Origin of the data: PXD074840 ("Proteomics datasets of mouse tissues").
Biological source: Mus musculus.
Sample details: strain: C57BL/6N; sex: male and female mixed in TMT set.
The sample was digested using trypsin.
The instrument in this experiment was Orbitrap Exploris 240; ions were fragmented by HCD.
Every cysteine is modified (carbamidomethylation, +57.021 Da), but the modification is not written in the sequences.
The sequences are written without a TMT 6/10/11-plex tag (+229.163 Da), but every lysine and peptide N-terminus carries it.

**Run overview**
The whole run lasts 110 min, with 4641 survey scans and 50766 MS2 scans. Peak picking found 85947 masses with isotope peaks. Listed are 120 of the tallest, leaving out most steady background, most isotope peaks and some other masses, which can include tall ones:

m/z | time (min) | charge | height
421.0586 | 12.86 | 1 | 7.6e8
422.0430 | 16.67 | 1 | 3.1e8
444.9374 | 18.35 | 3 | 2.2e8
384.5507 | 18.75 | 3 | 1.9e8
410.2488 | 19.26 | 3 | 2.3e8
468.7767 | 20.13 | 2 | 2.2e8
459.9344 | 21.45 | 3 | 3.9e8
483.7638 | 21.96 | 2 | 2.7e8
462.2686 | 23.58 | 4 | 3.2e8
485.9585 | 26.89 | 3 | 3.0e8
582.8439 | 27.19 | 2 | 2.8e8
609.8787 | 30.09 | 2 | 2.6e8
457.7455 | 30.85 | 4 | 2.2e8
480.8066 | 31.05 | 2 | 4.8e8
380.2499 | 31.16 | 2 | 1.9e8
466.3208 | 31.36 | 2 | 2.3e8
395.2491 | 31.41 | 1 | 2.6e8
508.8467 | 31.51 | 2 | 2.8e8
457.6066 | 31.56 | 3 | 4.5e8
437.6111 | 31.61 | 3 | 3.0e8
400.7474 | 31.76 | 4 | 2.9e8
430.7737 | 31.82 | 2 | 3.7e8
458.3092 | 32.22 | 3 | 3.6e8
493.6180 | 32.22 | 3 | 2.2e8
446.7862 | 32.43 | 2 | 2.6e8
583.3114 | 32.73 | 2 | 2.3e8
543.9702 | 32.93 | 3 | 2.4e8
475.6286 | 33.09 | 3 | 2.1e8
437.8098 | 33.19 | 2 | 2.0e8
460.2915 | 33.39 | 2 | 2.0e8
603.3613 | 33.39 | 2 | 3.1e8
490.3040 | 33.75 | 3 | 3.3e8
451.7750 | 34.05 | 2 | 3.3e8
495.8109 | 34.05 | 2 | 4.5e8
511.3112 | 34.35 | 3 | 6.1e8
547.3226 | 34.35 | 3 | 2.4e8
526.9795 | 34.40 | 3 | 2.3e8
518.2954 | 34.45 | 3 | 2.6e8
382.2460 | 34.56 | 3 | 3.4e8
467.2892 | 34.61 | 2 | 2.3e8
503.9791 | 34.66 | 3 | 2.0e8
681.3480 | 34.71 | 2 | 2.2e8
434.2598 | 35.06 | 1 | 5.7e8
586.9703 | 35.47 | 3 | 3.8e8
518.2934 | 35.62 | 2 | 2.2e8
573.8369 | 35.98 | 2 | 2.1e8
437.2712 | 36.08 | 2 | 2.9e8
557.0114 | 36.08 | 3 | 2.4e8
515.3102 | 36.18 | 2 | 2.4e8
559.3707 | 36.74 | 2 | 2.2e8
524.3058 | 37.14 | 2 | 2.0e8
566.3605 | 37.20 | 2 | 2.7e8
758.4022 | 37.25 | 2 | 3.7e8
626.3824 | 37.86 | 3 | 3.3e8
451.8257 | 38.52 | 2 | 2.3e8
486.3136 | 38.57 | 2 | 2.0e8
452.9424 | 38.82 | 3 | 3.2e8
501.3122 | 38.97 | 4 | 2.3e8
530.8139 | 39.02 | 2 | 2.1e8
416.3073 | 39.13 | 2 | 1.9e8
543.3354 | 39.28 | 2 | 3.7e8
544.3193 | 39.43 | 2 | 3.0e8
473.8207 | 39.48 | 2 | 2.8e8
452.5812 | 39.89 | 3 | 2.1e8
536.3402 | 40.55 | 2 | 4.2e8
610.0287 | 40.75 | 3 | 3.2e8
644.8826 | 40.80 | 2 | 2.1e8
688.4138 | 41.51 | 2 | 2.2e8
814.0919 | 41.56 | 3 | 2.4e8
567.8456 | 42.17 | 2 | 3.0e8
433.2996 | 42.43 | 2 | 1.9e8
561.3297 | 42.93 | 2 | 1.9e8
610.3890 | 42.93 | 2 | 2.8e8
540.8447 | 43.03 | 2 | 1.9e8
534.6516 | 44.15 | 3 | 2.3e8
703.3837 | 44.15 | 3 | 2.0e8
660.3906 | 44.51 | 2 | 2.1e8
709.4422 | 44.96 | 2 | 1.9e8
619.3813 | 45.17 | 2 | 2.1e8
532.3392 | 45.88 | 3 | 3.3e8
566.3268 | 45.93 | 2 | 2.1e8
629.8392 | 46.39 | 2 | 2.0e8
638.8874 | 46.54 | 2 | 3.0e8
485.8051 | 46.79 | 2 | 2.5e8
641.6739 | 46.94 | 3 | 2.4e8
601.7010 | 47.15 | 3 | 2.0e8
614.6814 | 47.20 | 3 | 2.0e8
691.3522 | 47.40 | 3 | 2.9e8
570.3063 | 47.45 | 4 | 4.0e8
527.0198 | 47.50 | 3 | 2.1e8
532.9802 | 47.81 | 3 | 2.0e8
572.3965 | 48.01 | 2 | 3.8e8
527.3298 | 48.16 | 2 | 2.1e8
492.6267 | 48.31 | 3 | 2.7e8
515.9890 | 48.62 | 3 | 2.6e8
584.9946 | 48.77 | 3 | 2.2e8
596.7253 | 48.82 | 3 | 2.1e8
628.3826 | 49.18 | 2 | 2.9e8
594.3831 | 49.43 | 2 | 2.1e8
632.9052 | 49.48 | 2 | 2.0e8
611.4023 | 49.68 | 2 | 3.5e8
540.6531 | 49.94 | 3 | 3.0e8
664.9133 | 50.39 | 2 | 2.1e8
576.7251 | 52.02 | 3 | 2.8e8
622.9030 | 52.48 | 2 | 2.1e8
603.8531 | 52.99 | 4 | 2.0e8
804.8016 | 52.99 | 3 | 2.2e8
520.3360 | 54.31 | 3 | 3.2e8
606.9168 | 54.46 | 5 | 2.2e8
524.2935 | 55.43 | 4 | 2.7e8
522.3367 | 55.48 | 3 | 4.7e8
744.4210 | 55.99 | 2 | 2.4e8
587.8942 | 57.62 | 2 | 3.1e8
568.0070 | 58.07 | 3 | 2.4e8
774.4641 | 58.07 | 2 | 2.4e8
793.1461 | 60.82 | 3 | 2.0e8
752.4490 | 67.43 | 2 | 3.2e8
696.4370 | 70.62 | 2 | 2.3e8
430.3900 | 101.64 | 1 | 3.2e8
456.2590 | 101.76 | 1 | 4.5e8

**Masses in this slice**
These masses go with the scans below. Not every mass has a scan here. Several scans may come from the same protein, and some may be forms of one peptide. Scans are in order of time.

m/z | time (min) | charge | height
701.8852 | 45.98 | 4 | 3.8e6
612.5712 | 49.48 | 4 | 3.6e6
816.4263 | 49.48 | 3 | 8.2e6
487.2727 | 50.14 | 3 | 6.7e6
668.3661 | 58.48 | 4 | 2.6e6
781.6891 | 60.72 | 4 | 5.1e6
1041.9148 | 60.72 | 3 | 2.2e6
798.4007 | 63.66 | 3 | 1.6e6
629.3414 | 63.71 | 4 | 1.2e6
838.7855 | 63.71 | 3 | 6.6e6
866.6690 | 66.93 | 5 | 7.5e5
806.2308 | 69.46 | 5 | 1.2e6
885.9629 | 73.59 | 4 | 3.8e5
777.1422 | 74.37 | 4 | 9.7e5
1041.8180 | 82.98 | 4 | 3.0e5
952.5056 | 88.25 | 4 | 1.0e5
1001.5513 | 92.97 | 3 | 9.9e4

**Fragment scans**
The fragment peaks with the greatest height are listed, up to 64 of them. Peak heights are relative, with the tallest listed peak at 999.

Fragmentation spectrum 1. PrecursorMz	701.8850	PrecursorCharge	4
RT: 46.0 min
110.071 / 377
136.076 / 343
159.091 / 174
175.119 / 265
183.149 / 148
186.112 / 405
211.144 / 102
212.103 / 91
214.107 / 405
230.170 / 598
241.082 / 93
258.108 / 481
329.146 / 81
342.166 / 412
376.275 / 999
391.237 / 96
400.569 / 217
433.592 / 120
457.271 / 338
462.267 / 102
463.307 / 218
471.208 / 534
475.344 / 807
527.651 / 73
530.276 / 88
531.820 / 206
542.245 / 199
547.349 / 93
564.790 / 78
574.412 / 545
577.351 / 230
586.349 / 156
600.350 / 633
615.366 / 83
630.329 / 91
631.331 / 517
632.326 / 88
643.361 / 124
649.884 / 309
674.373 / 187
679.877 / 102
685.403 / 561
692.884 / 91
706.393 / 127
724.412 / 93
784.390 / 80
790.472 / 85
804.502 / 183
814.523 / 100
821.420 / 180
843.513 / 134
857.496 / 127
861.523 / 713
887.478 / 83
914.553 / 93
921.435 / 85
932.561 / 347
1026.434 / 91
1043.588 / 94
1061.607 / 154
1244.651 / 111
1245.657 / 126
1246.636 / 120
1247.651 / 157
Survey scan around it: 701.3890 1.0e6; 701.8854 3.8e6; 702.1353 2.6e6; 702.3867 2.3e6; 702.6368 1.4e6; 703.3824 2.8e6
Proposed sequence: KFAQEHVAPLVSSMDENSK
Reliability: 0.99
Protein: Short/branched chain specific acyl-CoA dehydrogenase, mitochondrial (Acadsb, Q9DBL1)
Identified fragments: 110.07 Imm-H, 230.17 intact tag, 329.15 AQE internal, 376.28 y1, 400.57 b6 3+, 433.59 b7 3+, 457.27 b8 3+, 463.31 y2, 531.82 b5 2+, 577.35 y3, 600.35 b6 2+, 649.88 b7 2+, 685.40 b8 2+, 706.39 y4, 790.47 b10 2+, 821.42 y5

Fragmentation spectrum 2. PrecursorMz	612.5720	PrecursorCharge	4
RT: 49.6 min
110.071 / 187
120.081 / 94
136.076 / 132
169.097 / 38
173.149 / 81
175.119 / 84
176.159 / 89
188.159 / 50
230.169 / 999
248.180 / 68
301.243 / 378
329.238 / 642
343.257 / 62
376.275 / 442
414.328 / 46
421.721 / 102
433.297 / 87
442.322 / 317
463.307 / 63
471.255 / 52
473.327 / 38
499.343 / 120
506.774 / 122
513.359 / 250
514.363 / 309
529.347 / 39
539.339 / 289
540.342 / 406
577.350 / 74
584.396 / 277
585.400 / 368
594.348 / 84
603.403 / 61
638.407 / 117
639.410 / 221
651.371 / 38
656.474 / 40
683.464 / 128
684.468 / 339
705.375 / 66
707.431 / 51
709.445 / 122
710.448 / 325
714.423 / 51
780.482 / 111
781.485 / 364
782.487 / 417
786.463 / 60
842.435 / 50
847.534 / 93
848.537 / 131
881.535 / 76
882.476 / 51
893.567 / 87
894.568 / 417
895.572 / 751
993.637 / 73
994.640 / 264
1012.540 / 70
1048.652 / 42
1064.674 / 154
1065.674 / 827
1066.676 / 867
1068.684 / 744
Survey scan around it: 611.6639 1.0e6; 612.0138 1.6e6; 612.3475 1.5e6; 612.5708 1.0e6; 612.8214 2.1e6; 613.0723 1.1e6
Compared with scan 1, the neutral mass is about 357.25 Da lighter. The peaks in common include that scan's y1, y2 and y3. Moved by the same mass, divided by the ion's charge: that scan's b6 2+ to 421.72 (b5 2+ here), b7 2+ to 471.26 (b6 2+ here), b8 2+ to 506.77 (b7 2+ here).
Proposed sequence: FAQEHVAPLVSSMDENSK
Reliability: 0.90
Protein: Short/branched chain specific acyl-CoA dehydrogenase, mitochondrial (Acadsb, Q9DBL1)
Identified fragments: 110.07 Imm-H, 120.08 Imm-F, 230.17 intact tag, 376.28 y1, 421.72 b5 2+, 463.31 y2, 471.26 b6 2+, 506.77 b7 2+, 577.35 y3, 705.38 b4, 842.44 b5, 1012.54 b7
Looks chimeric with: VLAAVYK/2 at m/z 611.40, with 442.32 b2, 513.36 b3, 539.34 y2, 584.40 b4, 638.41 y3, 683.46 b5, 709.45 y4, 780.48 y5, 893.57 y6

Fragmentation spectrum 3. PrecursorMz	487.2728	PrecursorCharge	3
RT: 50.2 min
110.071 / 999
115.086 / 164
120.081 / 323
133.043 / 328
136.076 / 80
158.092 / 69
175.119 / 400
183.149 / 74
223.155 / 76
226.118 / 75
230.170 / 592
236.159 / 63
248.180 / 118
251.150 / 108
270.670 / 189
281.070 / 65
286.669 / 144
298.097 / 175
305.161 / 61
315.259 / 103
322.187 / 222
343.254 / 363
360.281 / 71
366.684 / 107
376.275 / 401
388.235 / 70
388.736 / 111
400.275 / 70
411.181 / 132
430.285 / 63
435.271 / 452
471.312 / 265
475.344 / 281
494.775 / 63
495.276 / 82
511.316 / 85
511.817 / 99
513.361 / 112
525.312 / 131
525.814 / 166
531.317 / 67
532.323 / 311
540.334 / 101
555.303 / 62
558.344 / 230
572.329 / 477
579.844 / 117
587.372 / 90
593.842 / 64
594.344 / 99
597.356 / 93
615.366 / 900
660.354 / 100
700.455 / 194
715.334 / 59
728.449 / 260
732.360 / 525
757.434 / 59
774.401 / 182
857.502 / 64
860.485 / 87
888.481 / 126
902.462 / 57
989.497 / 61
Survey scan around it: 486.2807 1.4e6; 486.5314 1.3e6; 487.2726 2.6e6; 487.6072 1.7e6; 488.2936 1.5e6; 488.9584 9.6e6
Proposed sequence: LQSGICHLFR
Reliability: 0.99
Protein: Aspartate--tRNA ligase, cytoplasmic (Dars1, Q922B2)
Identified fragments: 110.07 Imm-H, 120.08 Imm-F, 133.04 Imm-C(cam), 158.09 y1-NH3, 175.12 y1, 223.16 HL-CO internal, 230.17 intact tag, 251.15 HL internal, 286.67 y4 2+, 298.10 CH internal, 305.16 y2-NH3, 315.26 a1, 322.19 y2, 343.25 b1, 366.68 y5 2+, 411.18 ICH internal, 435.27 y3, 471.31 b2, 540.33 b3-H2O, 555.30 y4-NH3, 558.34 b3, 572.33 y4, 587.37 a4, 597.36 b4-H2O, 615.37 b4, 700.46 a5, 715.33 y5-NH3, 728.45 b5, 732.36 y5, 860.49 a6, 888.48 b6, 902.46 y7, 989.50 y8

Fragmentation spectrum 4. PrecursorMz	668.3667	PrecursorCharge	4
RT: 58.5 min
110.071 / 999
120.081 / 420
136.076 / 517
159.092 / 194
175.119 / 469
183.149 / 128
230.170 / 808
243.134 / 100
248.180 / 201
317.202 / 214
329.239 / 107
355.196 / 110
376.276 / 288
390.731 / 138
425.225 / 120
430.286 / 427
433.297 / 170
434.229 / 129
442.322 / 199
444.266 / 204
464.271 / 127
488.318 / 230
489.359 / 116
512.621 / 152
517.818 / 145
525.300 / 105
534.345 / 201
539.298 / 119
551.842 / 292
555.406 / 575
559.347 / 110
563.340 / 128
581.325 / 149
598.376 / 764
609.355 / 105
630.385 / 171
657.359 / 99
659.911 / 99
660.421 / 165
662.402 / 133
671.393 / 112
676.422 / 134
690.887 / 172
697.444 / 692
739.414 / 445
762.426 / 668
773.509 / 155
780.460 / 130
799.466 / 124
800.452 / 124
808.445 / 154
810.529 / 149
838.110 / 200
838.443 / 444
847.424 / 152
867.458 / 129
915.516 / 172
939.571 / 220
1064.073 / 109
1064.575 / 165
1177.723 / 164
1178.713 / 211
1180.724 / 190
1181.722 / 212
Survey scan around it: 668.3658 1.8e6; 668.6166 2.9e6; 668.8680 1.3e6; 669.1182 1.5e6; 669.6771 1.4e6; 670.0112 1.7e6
Proposed sequence: GITCFLVDRDTEGFQIGKR
Reliability: 0.60
Protein: Short/branched chain specific acyl-CoA dehydrogenase, mitochondrial (Acadsb, Q9DBL1), if the peptide is right
Identified fragments: 120.08 Imm-F, 175.12 y1, 230.17 intact tag, 512.62 y11 3+, 517.82 y7 2+, 847.42 b13 2+
Looks chimeric with: SFVLNLGK/2 at m/z 668.42, with 376.28 y1, 433.30 y2, 464.27 b2, 563.34 b3, 660.42 y4, 676.42 b4, 773.51 y5

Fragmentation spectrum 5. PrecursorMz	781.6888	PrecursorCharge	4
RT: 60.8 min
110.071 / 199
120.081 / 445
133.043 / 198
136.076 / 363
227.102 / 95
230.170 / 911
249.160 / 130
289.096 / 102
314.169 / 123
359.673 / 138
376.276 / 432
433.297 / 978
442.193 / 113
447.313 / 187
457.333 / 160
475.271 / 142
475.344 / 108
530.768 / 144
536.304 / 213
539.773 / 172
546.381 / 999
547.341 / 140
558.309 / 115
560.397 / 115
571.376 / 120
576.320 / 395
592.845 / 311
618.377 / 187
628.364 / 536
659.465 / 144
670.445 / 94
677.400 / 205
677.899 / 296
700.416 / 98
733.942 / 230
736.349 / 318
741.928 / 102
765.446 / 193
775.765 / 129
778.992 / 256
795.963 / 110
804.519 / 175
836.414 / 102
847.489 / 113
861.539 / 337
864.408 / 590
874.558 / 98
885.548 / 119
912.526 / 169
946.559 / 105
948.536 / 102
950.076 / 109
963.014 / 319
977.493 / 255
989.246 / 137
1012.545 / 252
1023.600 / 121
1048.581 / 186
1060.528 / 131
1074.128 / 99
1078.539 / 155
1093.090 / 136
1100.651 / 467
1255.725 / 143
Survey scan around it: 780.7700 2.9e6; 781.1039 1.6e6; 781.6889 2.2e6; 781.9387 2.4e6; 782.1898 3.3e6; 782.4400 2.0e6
Proposed sequence: ASSTCQLTFENVKVPETNILGK
Reliability: 0.99
Protein: Short/branched chain specific acyl-CoA dehydrogenase, mitochondrial (Acadsb, Q9DBL1)
Identified fragments: 120.08 Imm-F, 133.04 Imm-C(cam), 227.10 PE internal, 230.17 intact tag, 289.10 CQ internal, 376.28 y1, 433.30 y2, 442.19 PETN internal, 457.33 VK internal, 475.27 b3, 546.38 y3, 558.31 b4-H2O, 571.38 NVK internal, 576.32 b4, 659.47 y4, 670.45 NVKV internal, 700.42 ENVK internal, 736.35 b5, 778.99 y10 2+, 836.41 a6, 864.41 b6, 874.56 y6, 885.55 y12 2+, 950.08 y13 2+, 963.01 b13 2+, 977.49 b7, 1012.55 b14 2+, 1023.60 y14 2+, 1060.53 b8-H2O, 1074.13 y15 2+, 1078.54 b8, 1100.65 y8
Looks chimeric with: GSRVEIEAIAVQGPFIKA/3 at m/z 781.80, with 447.31 y2, 560.40 y3, 804.52 y5, 861.54 y6, 1255.73 b10

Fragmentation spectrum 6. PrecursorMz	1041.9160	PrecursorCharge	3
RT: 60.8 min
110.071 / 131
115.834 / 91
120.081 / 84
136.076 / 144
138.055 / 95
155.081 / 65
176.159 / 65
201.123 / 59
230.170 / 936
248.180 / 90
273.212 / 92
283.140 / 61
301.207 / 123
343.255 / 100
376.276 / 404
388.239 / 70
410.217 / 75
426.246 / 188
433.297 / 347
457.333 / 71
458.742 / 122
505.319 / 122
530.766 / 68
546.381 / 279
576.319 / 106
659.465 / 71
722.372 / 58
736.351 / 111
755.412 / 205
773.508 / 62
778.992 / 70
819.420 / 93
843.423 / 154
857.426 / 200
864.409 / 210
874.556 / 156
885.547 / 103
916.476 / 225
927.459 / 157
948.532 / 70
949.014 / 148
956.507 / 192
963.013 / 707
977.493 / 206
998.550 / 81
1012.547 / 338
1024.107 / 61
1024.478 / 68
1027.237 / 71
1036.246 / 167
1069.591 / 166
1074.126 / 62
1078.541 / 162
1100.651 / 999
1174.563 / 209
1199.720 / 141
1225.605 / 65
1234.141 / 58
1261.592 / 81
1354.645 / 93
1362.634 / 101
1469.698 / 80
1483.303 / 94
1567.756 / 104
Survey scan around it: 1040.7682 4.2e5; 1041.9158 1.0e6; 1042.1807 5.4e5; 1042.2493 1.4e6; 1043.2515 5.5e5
The same neutral mass as scan 5, in a different charge state and at about the same time. Shared peaks include that scan's y2, y3, y4, y6, y8, y10 2+, y12 2+ and y15 2+.
Proposed sequence: ASSTCQLTFENVKVPETNILGK
Reliability: 0.99
Protein: Short/branched chain specific acyl-CoA dehydrogenase, mitochondrial (Acadsb, Q9DBL1)
Identified fragments: 120.08 Imm-F, 230.17 intact tag, 273.21 a1, 301.21 b1, 376.28 y1, 388.24 b2, 433.30 y2, 457.33 VK internal, 546.38 y3, 576.32 b4, 659.47 y4, 736.35 b5, 773.51 y5, 778.99 y10 2+, 864.41 b6, 874.56 y6, 885.55 y12 2+, 963.01 b13 2+, 977.49 b7, 1012.55 b14 2+, 1036.25 precursor-NH3 3+, 1074.13 y15 2+, 1078.54 b8, 1100.65 y8, 1199.72 y9, 1225.61 b9, 1354.65 b10, 1567.76 b12

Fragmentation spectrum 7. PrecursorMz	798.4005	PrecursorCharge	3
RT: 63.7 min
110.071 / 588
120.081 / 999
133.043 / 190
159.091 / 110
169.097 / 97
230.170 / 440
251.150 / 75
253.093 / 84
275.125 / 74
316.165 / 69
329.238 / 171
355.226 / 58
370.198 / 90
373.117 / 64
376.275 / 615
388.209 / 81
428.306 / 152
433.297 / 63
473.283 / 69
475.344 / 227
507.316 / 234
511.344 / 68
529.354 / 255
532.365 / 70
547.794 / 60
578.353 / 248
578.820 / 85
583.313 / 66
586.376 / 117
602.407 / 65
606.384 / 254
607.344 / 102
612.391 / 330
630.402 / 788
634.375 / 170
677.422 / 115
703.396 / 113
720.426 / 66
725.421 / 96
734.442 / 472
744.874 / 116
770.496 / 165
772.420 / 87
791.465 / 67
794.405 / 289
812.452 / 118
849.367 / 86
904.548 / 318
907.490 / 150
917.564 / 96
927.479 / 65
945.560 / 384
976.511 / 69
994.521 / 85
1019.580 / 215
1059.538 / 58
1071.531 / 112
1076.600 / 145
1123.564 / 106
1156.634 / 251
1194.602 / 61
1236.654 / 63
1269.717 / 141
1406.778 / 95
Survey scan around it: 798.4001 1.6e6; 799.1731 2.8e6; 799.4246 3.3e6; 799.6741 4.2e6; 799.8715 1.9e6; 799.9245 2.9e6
Proposed sequence: LGSFCLSEAGAGSDSFAMK
Reliability: 0.99
Protein: Short/branched chain specific acyl-CoA dehydrogenase, mitochondrial (Acadsb, Q9DBL1)
Identified fragments: 120.08 Imm-F, 133.04 Imm-C(cam), 230.17 intact tag, 376.28 y1, 507.32 y2, 578.35 y3, 606.38 a4, 634.38 b4, 725.42 y4, 794.41 b5, 812.45 y5, 907.49 b6, 927.48 y6, 976.51 b7-H2O, 994.52 b7, 1071.53 y8, 1123.56 b8, 1194.60 b9

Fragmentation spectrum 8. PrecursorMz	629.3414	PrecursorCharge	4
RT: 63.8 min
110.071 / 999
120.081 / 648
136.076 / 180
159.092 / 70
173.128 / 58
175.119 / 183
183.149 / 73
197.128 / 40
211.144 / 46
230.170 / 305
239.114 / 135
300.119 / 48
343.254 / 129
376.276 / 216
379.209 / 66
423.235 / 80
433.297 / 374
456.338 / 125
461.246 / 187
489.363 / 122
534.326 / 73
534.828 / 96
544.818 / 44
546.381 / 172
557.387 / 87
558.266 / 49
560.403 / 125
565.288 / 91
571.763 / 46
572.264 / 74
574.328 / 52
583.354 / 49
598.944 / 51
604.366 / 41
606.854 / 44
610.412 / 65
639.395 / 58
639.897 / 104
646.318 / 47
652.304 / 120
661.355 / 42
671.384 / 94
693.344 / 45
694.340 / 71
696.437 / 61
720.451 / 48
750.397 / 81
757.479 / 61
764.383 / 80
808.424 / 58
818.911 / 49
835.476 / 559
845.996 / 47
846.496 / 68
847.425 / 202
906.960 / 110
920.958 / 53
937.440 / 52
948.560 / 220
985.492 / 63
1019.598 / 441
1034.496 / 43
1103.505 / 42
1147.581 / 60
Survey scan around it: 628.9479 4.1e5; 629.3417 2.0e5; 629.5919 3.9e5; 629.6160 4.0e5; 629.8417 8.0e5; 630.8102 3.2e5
Proposed sequence: GITCFLVDRDTEGFQIGK
Reliability: 0.90
Protein: Short/branched chain specific acyl-CoA dehydrogenase, mitochondrial (Acadsb, Q9DBL1)
Identified fragments: 120.08 Imm-F, 230.17 intact tag, 376.28 y1, 433.30 y2, 546.38 y3, 661.36 b4, 808.42 b5, 818.91 b12 2+, 847.43 b13 2+, 920.96 b14 2+

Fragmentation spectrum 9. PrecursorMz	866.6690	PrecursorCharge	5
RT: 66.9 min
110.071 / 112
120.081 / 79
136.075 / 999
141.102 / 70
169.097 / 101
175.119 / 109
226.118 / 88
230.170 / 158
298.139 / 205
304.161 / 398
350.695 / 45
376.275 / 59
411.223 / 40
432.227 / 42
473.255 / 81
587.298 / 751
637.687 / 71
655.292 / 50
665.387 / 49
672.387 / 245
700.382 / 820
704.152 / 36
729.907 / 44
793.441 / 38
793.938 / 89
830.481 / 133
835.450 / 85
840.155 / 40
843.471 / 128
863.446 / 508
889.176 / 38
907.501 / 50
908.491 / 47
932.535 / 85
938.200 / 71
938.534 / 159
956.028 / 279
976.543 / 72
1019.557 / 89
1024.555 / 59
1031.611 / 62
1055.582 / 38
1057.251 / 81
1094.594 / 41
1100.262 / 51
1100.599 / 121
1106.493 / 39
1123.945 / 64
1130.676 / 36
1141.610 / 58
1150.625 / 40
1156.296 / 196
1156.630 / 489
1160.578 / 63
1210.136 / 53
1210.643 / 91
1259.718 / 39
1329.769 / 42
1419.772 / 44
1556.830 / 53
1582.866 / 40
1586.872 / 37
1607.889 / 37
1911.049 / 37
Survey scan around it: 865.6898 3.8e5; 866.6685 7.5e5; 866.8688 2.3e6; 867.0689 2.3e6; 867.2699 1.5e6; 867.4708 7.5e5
Proposed sequence: GGENIYPAELEDFFLKHPQVQEAQVVGVKDER
Reliability: 0.99
Protein: Medium-chain acyl-CoA ligase ACSF2, mitochondrial (Acsf2, Q8VCW8)
Identified fragments: 110.07 Imm-H, 120.08 Imm-F, 136.08 Imm-Y, 141.10 PA-CO internal, 169.10 PA internal, 175.12 y1, 226.12 PQ internal, 230.17 intact tag, 298.14 PAE internal, 304.16 y2, 411.22 PAEL internal, 473.26 b3, 587.30 b4, 637.69 y15 3+, 655.29 PAELED internal, 665.39 y10 2+, 672.39 a5, 700.38 b5, 729.91 y11 2+, 793.94 y12 2+, 835.45 a6, 840.16 y18 3+, 843.47 y13 2+, 863.45 b6, 889.18 y19 3+, 907.50 y14 2+, 932.54 y6, 938.20 y20 3+, 938.53 y20 3+ 13C, 956.03 y15 2+, 976.54 y21 3+, 1019.56 y22 3+, 1024.56 y16 2+, 1031.61 y7, 1057.25 y23 3+, 1123.95 y25 3+, 1130.68 y8, 1141.61 b16 2+, 1156.30 y26 3+, 1156.63 y26 3+ 13C, 1160.58 b9, 1210.14 b17 2+, 1210.64 y27 3+, 1259.72 y18 2+, 1329.77 y10, 1586.87 y12, 1911.05 y15

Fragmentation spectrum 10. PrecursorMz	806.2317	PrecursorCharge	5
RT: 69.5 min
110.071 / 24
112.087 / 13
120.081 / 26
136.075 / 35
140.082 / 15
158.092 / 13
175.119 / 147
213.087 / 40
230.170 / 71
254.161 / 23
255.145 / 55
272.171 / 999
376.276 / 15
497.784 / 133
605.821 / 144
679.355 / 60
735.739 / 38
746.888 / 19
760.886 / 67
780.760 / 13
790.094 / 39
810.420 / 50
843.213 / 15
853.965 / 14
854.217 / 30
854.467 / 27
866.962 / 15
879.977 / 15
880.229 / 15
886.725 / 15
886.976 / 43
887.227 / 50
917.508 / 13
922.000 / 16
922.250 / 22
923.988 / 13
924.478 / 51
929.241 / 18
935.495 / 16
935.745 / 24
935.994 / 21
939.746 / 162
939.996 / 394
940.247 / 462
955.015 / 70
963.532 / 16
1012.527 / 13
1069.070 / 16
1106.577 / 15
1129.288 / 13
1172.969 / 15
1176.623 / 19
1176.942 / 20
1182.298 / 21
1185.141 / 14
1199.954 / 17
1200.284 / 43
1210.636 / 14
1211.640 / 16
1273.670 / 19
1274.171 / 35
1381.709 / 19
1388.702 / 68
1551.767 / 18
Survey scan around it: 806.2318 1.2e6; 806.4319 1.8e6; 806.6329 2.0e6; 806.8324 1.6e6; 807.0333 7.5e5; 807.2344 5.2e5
Proposed sequence: EKYDTDFYVLDKYPLAVRPFYTMPDPR
Reliability: 0.90
Protein: Aspartate--tRNA ligase, cytoplasmic (Dars1, Q922B2)
Identified fragments: 112.09 Imm-R-NH3, 120.08 Imm-F, 136.08 Imm-Y, 158.09 y1-NH3, 175.12 y1, 213.09 PD internal, 230.17 intact tag, 254.16 y2-H2O, 255.15 y2-NH3, 272.17 y2, 497.78 b4 2+, 605.82 b6 2+, 679.36 b7 2+, 735.74 b12 3+, 760.89 b8 2+, 790.09 b13 3+, 810.42 b9 2+, 866.96 b10 2+, 924.48 b11 2+, 1210.64 b6, 1211.64 b6 13C

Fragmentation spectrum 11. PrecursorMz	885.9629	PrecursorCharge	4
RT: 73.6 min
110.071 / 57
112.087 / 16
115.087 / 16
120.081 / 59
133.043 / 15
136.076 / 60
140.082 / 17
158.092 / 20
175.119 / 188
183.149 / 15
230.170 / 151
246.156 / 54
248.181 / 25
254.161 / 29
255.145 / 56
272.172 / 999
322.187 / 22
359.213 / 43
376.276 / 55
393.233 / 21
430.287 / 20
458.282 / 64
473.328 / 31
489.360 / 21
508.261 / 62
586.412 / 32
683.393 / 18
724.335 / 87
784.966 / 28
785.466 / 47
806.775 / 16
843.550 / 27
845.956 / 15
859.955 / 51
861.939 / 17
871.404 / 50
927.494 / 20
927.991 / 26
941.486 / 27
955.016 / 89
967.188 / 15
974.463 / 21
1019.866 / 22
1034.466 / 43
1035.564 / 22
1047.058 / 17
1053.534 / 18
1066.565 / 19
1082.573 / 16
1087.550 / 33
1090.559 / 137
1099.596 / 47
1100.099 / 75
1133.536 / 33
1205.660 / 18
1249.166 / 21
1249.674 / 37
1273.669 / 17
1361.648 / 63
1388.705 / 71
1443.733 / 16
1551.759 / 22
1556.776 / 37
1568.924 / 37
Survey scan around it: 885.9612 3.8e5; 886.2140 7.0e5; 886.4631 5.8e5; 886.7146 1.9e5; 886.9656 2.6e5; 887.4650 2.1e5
Compared with scan 10, the neutral mass is about 486.30 Da lighter. The peaks in common include scan 10's y1 and y2. Shifted by that mass: scan 10's b6 to 724.34 (b4 here).
Proposed sequence: YDTDFYVLDKYPLAVRPFYTMPDPR
Reliability: 0.99
Protein: Aspartate--tRNA ligase, cytoplasmic (Dars1, Q922B2)
Identified fragments: 112.09 Imm-R-NH3, 120.08 Imm-F, 136.08 Imm-Y, 158.09 y1-NH3, 175.12 y1, 230.17 intact tag, 254.16 y2-H2O, 255.15 y2-NH3, 272.17 y2, 393.23 b1, 508.26 b2, 724.34 b4, 806.78 b16 3+, 859.96 b10 2+, 871.40 b5, 941.49 b11 2+, 1019.87 b21 3+, 1034.47 b6, 1090.56 b23 3+, 1133.54 b7, 1249.67 b17-NH3 2+, 1361.65 b9

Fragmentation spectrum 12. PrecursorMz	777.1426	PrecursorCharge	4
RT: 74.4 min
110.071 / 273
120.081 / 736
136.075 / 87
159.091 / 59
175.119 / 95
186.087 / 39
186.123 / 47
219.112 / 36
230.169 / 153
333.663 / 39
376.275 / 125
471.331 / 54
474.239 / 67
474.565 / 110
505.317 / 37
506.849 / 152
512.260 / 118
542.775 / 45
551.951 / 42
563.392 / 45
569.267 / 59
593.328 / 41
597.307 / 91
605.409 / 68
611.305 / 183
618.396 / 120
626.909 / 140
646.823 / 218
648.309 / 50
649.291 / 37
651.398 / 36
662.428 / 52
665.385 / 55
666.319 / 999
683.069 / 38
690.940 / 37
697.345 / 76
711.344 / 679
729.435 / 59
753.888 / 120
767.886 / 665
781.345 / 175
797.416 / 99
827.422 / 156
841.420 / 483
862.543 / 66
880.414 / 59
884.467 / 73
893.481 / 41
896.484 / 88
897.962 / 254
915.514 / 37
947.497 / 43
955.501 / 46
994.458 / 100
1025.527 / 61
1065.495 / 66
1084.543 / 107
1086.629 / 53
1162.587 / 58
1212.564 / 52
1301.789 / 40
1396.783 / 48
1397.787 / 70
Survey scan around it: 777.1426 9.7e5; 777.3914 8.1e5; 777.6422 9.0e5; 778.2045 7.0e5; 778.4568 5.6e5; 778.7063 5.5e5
Proposed sequence: MWISHAEHAELFLVFANVDPSSGYR
Reliability: 0.99
Protein: Short/branched chain specific acyl-CoA dehydrogenase, mitochondrial (Acadsb, Q9DBL1)
Identified fragments: 110.07 Imm-H, 120.08 Imm-F, 136.08 Imm-Y, 159.09 Imm-W, 175.12 y1, 186.09 AN internal, 219.11 FA internal, 230.17 intact tag, 333.66 y6 2+, 474.57 b10 3+, 512.26 b11 3+, 542.78 b7 2+, 569.27 y5, 611.31 b8 2+, 646.82 b9 2+, 648.31 y6-H2O, 649.29 y6-NH3, 666.32 y6, 711.34 b10 2+, 767.89 b11 2+, 781.35 y7, 841.42 b12 2+, 880.41 y8, 884.47 b5, 897.96 b13 2+, 947.50 b14 2+, 955.50 b6, 994.46 y9, 1065.50 y10, 1084.54 b7, 1212.56 y11

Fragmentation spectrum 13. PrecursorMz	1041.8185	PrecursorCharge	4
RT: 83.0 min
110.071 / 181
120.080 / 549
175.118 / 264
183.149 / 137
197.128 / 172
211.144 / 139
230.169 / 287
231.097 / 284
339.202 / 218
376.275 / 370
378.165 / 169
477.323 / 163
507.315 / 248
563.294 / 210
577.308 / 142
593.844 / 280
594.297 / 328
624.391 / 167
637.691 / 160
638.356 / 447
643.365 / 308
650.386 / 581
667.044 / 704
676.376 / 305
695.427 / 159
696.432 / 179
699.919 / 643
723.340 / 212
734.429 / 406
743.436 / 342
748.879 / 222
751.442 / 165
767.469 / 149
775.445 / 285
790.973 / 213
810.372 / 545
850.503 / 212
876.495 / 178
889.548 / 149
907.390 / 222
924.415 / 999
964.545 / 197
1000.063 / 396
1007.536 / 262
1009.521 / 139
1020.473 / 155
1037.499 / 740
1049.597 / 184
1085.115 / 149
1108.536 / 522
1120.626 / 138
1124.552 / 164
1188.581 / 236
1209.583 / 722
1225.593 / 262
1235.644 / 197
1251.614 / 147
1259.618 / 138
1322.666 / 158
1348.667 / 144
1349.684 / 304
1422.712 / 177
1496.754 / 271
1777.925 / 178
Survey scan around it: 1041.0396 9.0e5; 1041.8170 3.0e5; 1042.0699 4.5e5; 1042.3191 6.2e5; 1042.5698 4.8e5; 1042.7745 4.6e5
Proposed sequence: KSSQPEALVSLTNNAVAFAPLQTLTDEEIMMK
Reliability: 0.99
Protein: Short/branched chain specific acyl-CoA dehydrogenase, mitochondrial (Acadsb, Q9DBL1)
Identified fragments: 120.08 Imm-F, 230.17 intact tag, 339.20 PLQ internal, 376.28 y1, 507.32 y2, 593.84 b7 2+, 638.36 y3, 650.39 b8 2+, 699.92 b9 2+, 734.43 b10-H2O 2+, 743.44 b10 2+, 751.44 y4, 790.97 b11-H2O 2+, 850.50 b12 2+, 889.55 b4, 964.55 b14 2+, 1000.06 b15 2+, 1009.52 y6, 1049.60 b16 2+, 1085.12 b17 2+, 1124.55 y7, 1225.59 y8, 1422.71 y10-NH3, 1777.93 y13

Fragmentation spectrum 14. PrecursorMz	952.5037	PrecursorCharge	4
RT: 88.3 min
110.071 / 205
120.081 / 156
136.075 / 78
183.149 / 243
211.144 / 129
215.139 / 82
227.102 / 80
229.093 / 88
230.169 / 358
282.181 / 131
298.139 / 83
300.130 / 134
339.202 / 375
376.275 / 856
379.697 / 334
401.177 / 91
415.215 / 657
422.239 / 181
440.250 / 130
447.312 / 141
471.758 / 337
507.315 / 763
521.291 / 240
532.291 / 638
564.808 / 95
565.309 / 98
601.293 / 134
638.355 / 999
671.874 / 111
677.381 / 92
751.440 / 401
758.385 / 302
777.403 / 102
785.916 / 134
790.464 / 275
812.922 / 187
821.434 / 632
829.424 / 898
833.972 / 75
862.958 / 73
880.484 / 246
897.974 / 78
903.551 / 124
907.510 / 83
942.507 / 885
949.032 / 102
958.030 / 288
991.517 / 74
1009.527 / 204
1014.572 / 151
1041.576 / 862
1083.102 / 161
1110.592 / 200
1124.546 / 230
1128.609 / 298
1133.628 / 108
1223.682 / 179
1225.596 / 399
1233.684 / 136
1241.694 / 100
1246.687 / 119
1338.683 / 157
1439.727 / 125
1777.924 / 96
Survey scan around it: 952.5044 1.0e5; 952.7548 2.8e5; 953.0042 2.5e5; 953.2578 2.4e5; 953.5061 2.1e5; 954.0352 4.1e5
Relative to scan 13, the neutral mass is about 357.26 Da lighter. The peaks in common include that scan's y1, y2, y3, y4, y6, y7, y8 and y13. Shifted by that mass: that scan's b4 to 532.29 (b3 here).
Proposed sequence: SSQPEALVSLTNNAVAFAPLQTLTDEEIMMK
Reliability: 0.99
Protein: Short/branched chain specific acyl-CoA dehydrogenase, mitochondrial (Acadsb, Q9DBL1)
Identified fragments: 120.08 Imm-F, 183.15 PL-CO internal, 211.14 PL internal, 215.14 LT internal, 227.10 PE internal, 229.09 NN internal, 230.17 intact tag, 282.18 APL internal, 298.14 PEA internal, 300.13 NNA internal, 339.20 PLQ internal, 376.28 y1, 401.18 TNNA internal, 440.25 PLQT internal, 507.32 y2, 532.29 b3, 638.36 y3, 751.44 y4, 758.39 b5, 829.42 b6, 880.48 y5, 942.51 b7, 991.52 y6-H2O, 1009.53 y6, 1041.58 b8, 1110.59 b9-H2O, 1124.55 y7, 1128.61 b9, 1223.68 b10-H2O, 1225.60 y8, 1241.69 b10, 1338.68 y9, 1439.73 y10, 1777.92 y13

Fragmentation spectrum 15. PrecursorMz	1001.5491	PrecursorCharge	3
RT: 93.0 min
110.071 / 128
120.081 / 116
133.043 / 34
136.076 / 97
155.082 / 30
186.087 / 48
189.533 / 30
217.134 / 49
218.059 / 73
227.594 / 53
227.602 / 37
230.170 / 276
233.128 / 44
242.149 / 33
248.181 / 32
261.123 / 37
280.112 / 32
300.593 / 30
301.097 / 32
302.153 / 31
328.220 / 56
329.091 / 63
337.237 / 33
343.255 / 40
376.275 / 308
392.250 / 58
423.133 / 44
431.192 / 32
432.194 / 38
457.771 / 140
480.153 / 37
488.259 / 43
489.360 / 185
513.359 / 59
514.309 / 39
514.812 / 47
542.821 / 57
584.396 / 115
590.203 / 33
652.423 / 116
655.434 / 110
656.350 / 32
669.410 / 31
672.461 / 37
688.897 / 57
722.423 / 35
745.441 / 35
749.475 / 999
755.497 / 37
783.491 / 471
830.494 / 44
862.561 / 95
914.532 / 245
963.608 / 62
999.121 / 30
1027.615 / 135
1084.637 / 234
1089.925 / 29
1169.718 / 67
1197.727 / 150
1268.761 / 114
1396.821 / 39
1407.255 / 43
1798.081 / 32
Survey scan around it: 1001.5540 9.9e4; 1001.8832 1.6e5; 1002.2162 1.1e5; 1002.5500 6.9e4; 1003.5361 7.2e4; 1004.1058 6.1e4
Proposed sequence: IGIAAQMLGLAQGCFDYTIPYIK via the M+1 peak
Reliability: 0.99
Protein: Short/branched chain specific acyl-CoA dehydrogenase, mitochondrial (Acadsb, Q9DBL1)
Identified fragments: 120.08 Imm-F, 133.04 Imm-C(cam), 136.08 Imm-Y, 186.09 QG internal, 218.06 GC internal, 230.17 intact tag, 233.13 PY-CO internal, 242.15 GIA internal, 261.12 PY internal, 302.15 MLG internal, 343.26 b1, 376.28 y1, 423.13 CFD internal, 480.15 GCFD internal, 489.36 y2, 513.36 b3, 584.40 b4, 652.42 y3, 655.43 b5, 749.48 y4, 755.50 a6, 783.49 b6, 862.56 y5, 914.53 b7, 963.61 y6, 1027.62 b8, 1084.64 b9, 1197.73 b10, 1268.76 b11, 1396.82 b12

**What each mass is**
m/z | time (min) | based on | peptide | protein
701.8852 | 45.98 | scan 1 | KFAQEHVAPLVSSMDENSK | Acadsb
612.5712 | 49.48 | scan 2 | FAQEHVAPLVSSMDENSK | Acadsb
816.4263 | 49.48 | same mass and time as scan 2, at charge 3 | FAQEHVAPLVSSMDENSK | Acadsb
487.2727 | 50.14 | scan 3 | LQSGICHLFR | Dars1
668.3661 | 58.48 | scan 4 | GITCFLVDRDTEGFQIGKR (uncertain) | Acadsb, if the peptide is right
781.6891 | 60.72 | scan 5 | ASSTCQLTFENVKVPETNILGK | Acadsb
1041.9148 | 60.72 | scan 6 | ASSTCQLTFENVKVPETNILGK | Acadsb
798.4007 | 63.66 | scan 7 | LGSFCLSEAGAGSDSFAMK | Acadsb
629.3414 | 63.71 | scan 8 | GITCFLVDRDTEGFQIGK | Acadsb
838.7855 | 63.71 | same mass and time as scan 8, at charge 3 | GITCFLVDRDTEGFQIGK | Acadsb
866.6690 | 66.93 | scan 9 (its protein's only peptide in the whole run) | GGENIYPAELEDFFLKHPQVQEAQVVGVKDER | Acsf2 (rests on one peptide)
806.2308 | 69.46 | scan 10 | EKYDTDFYVLDKYPLAVRPFYTMPDPR | Dars1
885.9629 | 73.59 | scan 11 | YDTDFYVLDKYPLAVRPFYTMPDPR | Dars1
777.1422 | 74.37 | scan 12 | MWISHAEHAELFLVFANVDPSSGYR | Acadsb
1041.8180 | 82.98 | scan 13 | KSSQPEALVSLTNNAVAFAPLQTLTDEEIMMK | Acadsb
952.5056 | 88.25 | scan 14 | SSQPEALVSLTNNAVAFAPLQTLTDEEIMMK | Acadsb
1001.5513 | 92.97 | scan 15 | IGIAAQMLGLAQGCFDYTIPYIK via the M+1 peak | Acadsb

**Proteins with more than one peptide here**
- Scans 1, 2, 5, 6, 7, 8, 12, 13, 14 and 15: 9 peptides of Short/branched chain specific acyl-CoA dehydrogenase, mitochondrial (Acadsb, Q9DBL1). These scans cover residues 34-65, 70-88, 171-189, 206-248, 257-278 and 295-317 of its 432 residues. Scan 4 may belong here too.
- Scans 3, 10 and 11: 3 peptides of Aspartate--tRNA ligase, cytoplasmic (Dars1, Q922B2). These scans cover residues 198-207 and 382-408 of its 501 residues.